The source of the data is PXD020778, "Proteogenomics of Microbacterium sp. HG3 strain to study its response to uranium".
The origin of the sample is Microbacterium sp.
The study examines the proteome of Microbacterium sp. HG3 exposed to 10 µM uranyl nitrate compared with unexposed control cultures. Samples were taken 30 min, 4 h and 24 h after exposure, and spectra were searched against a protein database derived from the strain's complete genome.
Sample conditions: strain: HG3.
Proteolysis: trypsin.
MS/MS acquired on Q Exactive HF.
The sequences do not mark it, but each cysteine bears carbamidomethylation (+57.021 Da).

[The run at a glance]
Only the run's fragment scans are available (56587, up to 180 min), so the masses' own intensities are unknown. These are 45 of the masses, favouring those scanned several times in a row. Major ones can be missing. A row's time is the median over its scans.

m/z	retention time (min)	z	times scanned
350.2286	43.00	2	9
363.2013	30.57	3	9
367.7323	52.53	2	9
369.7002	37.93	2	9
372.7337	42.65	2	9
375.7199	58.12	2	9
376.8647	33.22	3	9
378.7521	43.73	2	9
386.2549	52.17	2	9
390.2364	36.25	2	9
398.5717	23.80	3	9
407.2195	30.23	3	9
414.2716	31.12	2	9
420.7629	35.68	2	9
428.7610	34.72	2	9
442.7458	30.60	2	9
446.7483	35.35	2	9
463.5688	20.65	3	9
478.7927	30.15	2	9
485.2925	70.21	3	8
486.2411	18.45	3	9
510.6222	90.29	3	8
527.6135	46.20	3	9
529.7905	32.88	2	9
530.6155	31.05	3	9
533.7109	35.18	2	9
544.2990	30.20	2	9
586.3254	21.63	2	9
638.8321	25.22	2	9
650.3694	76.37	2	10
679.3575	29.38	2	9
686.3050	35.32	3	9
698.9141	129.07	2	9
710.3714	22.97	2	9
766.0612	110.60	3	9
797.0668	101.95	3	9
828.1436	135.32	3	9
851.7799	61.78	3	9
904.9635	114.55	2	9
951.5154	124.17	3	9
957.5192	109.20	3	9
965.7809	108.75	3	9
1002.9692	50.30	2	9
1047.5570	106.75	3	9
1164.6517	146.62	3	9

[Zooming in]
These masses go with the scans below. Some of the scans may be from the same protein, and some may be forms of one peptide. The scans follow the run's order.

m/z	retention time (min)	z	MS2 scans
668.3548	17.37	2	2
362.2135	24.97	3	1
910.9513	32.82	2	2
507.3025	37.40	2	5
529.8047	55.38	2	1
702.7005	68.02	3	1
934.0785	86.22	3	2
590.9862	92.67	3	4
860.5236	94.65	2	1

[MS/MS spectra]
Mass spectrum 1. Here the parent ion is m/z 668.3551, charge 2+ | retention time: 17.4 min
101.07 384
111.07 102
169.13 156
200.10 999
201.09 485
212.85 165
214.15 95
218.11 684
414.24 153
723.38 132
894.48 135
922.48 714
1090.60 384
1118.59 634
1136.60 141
Annotation: 218.11 y2 +QA; 414.24 y4 +PV; 1136.60 y11; 200.10 b3 +AGA; 922.48 b10; 1118.59 b12 +PV; 201.09 y2-NH3; 101.07 a2; 894.48 a10; 1090.60 a12
Candidate sequences:
1) AGAPATREPAPVQA (60%)
Source protein: Cation-transporting P-type ATPase B (F6W70_17550, A0AAD3X007, Microbacterium maritypicum), if the peptide is right

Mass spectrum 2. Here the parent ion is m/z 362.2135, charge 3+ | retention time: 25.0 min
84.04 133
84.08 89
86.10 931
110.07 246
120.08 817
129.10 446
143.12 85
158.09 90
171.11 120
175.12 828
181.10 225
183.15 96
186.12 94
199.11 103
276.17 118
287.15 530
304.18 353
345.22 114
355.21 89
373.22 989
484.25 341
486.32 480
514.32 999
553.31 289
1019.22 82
Annotation: 175.12 y1 +R; 276.17 y2 +T; 373.22 y3 +P; 304.18 b2 +FR; 514.32 b4 +PL; 158.09 y1-NH3; 355.21 y3-H2O; 553.31 y5-H2O; 287.15 b2-NH3; 486.32 a4; 171.11 internal PT-CO; 181.10 internal PT-H2O; 199.11 internal PT; 86.10 L/I immonium; 120.08 F immonium
Candidate sequences:
1) FRPLPTPTR (99%)
Source protein: Cation-transporting P-type ATPase B (F6W70_17550, A0AAD3X007, Microbacterium maritypicum)

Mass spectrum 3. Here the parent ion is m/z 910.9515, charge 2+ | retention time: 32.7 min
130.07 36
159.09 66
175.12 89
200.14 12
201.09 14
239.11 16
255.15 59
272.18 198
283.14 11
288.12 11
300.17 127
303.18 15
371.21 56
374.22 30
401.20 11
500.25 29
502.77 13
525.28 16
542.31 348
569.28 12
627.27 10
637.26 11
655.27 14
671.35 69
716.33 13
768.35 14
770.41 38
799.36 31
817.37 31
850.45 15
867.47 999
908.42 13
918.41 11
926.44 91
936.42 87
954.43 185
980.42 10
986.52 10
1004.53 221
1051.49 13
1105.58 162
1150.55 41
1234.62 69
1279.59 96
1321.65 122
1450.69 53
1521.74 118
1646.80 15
Annotation: 175.12 y1 +R; 303.18 y2 +Q; 374.22 y3 +A; 542.31 y5 +PA; 671.35 y6 +E; 770.41 y7 +V; 867.47 y8 +P; 1004.53 y9 +H; 502.77 y9++; 1105.58 y10 +T; 1234.62 y11 +E; 1321.65 y12 +S; 1450.69 y13 +E; 1521.74 y14 +A; 300.17 b2 +WL; 371.21 b3 +A; 500.25 b4 +E; 716.33 b6 +SE; 817.37 b7 +T; 954.43 b8 +H; 1051.49 b9 +P; 1150.55 b10 +V; 1279.59 b11 +E; 1646.80 b15; 525.28 y5-NH3; 850.45 y8-NH3; 986.52 y9-H2O; 569.28 b5-H2O; 799.36 b7-H2O; 936.42 b8-H2O; 272.18 a2; 926.44 a8; 201.09 internal AE; 239.11 internal TH; 288.12 internal AES; 401.20 internal LAES; 159.09 W immonium
Candidate sequences:
1) WLAESETHPVEPAAQR (99%)

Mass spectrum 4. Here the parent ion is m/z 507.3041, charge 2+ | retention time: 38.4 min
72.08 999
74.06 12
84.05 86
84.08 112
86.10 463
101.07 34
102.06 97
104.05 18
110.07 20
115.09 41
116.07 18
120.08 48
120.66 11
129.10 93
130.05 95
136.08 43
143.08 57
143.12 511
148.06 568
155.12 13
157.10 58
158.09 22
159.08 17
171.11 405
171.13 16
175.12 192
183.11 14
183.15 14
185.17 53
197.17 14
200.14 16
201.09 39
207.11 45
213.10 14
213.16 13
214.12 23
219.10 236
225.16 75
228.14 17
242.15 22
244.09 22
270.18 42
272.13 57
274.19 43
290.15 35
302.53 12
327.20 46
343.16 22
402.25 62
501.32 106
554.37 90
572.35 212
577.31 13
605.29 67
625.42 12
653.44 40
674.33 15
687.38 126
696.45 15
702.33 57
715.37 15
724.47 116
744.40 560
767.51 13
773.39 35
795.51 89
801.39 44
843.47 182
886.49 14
Annotation: 148.06 y1 +E; 219.10 y2 +A; 554.37 b5; 653.44 b6 +V; 724.47 b7 +A; 795.51 b8 +A; 130.05 y1-H2O; 201.09 y2-H2O; 272.13 y3-H2O; 343.16 y4-H2O; 115.09 internal AA-CO; 143.08 internal AA; 185.17 internal IV-CO; 200.14 internal NI-CO; 213.16 internal IV; 214.12 internal VN; 228.14 internal NI; 242.15 internal VAA; 72.08 V immonium; 84.05 E-H2O immonium; 84.08 K-NH3 immonium; 86.10 L/I immonium; 102.06 E immonium
Candidate sequences:
1) KVVNIVAAAE (99%)
Source protein: 50S ribosomal protein L27 (rpmA, A0ACD4B9R4, Microbacterium maritypicum)
Another precursor seems to contribute: GLVGDAVQVR, charge 2, m/z 507.29; its peaks: 171.11 b2; 175.12 y1; 270.18 b3; 274.19 y2; 327.20 b4; 402.25 y3; 501.32 y4; 572.35 y5; 687.38 y6; 744.40 y7; 843.47 y8

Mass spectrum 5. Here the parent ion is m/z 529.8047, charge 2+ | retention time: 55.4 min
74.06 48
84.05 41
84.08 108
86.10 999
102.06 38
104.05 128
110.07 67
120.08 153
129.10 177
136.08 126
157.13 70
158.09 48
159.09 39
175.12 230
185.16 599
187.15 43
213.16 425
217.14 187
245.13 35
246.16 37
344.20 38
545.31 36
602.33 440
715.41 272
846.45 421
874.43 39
Annotation: 175.12 y1 +R; 246.16 y2 +A; 545.31 y5 +GEL; 602.33 y6 +G; 715.41 y7 +I; 846.45 y8 +M; 213.16 b2 +VI; 344.20 b3 +M; 158.09 y1-NH3; 185.16 a2; 217.14 internal IM-CO; 245.13 internal IM; 84.05 E-H2O immonium; 86.10 L/I immonium; 102.06 E immonium; 104.05 M immonium
Candidate sequences:
1) VIMIGGELAR (99%)

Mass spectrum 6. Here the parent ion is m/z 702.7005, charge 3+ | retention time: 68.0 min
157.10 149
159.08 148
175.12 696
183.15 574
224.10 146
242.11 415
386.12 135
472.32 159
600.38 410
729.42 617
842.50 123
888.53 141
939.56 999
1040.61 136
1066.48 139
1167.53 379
Annotation: 175.12 y1 +R; 472.32 y4 +ALI; 600.38 y5 +Q; 729.42 y6 +E; 842.50 y7 +I; 939.56 y8 +P; 1040.61 y9 +T; 159.08 b2 +AS; 1066.48 b10; 1167.53 b11 +T; 242.11 b3-H2O
Candidate sequences:
1) ASTASEDRTFTPIEQALIR (90%)

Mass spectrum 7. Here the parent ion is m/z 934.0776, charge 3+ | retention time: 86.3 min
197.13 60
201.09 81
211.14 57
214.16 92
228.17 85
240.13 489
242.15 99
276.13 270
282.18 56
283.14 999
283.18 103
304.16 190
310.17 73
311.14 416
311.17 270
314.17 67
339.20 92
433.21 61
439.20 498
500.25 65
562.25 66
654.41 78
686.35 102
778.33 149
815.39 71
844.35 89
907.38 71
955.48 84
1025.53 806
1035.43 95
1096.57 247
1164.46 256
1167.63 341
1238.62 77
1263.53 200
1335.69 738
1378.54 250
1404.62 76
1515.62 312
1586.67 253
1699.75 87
Annotation: 304.16 y2 +ER; 433.21 y3 +E; 562.25 y4 +E; 778.33 y6 +SE; 907.38 y7 +E; 1035.43 y8 +Q; 1164.46 y9 +E; 1263.53 y10 +V; 1378.54 y11 +D; 1515.62 y12 +H; 1586.67 y13 +A; 1699.75 y14 +L; 311.14 b2 +YF; 439.20 b3 +Q; 283.14 a2; 201.09 internal EA; 214.16 internal QL-CO; 242.15 internal QL; 276.13 internal FQ
Candidate sequences:
1) YFQLYDEAALAHDVEQESEEEER (99%)

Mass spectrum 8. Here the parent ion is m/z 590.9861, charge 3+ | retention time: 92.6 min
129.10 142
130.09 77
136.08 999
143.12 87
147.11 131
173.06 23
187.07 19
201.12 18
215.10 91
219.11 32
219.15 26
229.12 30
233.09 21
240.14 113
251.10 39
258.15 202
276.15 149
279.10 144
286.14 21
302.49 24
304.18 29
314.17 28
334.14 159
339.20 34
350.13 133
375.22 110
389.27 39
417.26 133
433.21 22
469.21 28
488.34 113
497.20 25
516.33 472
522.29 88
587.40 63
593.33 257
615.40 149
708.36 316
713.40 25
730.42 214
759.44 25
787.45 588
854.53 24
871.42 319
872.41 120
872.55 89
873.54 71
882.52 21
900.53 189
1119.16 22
Annotation: 147.11 y1 +K; 276.15 y2 +E; 375.22 y3 +V; 522.29 y4 +F; 593.33 y5 +A; 708.36 y6 +D; 871.42 y7 +Y; 304.18 b2 +RF; 417.26 b3 +I; 516.33 b4 +V; 615.40 b5 +V; 730.42 b6 +D; 787.45 b7 +G; 900.53 b8 +L; 129.10 y1-H2O; 130.09 y1-NH3; 258.15 y2-H2O; 713.40 b6-NH3; 882.52 b8-H2O; 389.27 a3; 488.34 a4; 587.40 a5; 173.06 internal DG; 187.07 internal DA; 201.12 internal VE-CO; 215.10 internal VD; 219.11 internal AF; 229.12 internal VE; 251.10 internal YD-CO; 279.10 internal YD; 286.14 internal DGL; 334.14 internal DAF; 350.13 internal YDA; 433.21 internal DAFV; 136.08 Y immonium
Candidate sequences:
1) RFIVVDGLYDAFVEK (99%)

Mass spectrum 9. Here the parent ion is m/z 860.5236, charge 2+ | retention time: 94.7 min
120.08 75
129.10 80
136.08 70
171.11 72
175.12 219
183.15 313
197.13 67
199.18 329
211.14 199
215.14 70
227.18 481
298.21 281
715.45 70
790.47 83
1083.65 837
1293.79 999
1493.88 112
Annotation: 175.12 y1 +R; 715.45 y7; 1083.65 y11; 1293.79 y13 +PL; 1493.88 y15 +AE; 227.18 b2 +II; 298.21 b3 +A; 199.18 a2; 171.11 internal GL; 183.15 internal PL-CO; 197.13 internal TL-H2O; 211.14 internal PL; 215.14 internal TL
Candidate sequences:
1) IIAEPLPTGLGTLVAVR (90%)

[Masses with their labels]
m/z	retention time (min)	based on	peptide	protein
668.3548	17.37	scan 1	AGAPATREPAPVQA (uncertain)	Cation-transporting P-type ATPase B (A0AAD3X007), if the peptide is right
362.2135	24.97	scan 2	FRPLPTPTR	Cation-transporting P-type ATPase B (A0AAD3X007)
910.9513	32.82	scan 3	WLAESETHPVEPAAQR	-
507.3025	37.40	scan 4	KVVNIVAAAE	rpmA
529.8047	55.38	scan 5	VIMIGGELAR	-
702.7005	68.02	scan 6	ASTASEDRTFTPIEQALIR	-
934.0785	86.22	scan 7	YFQLYDEAALAHDVEQESEEEER	-
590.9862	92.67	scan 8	RFIVVDGLYDAFVEK	-
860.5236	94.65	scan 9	IIAEPLPTGLGTLVAVR	-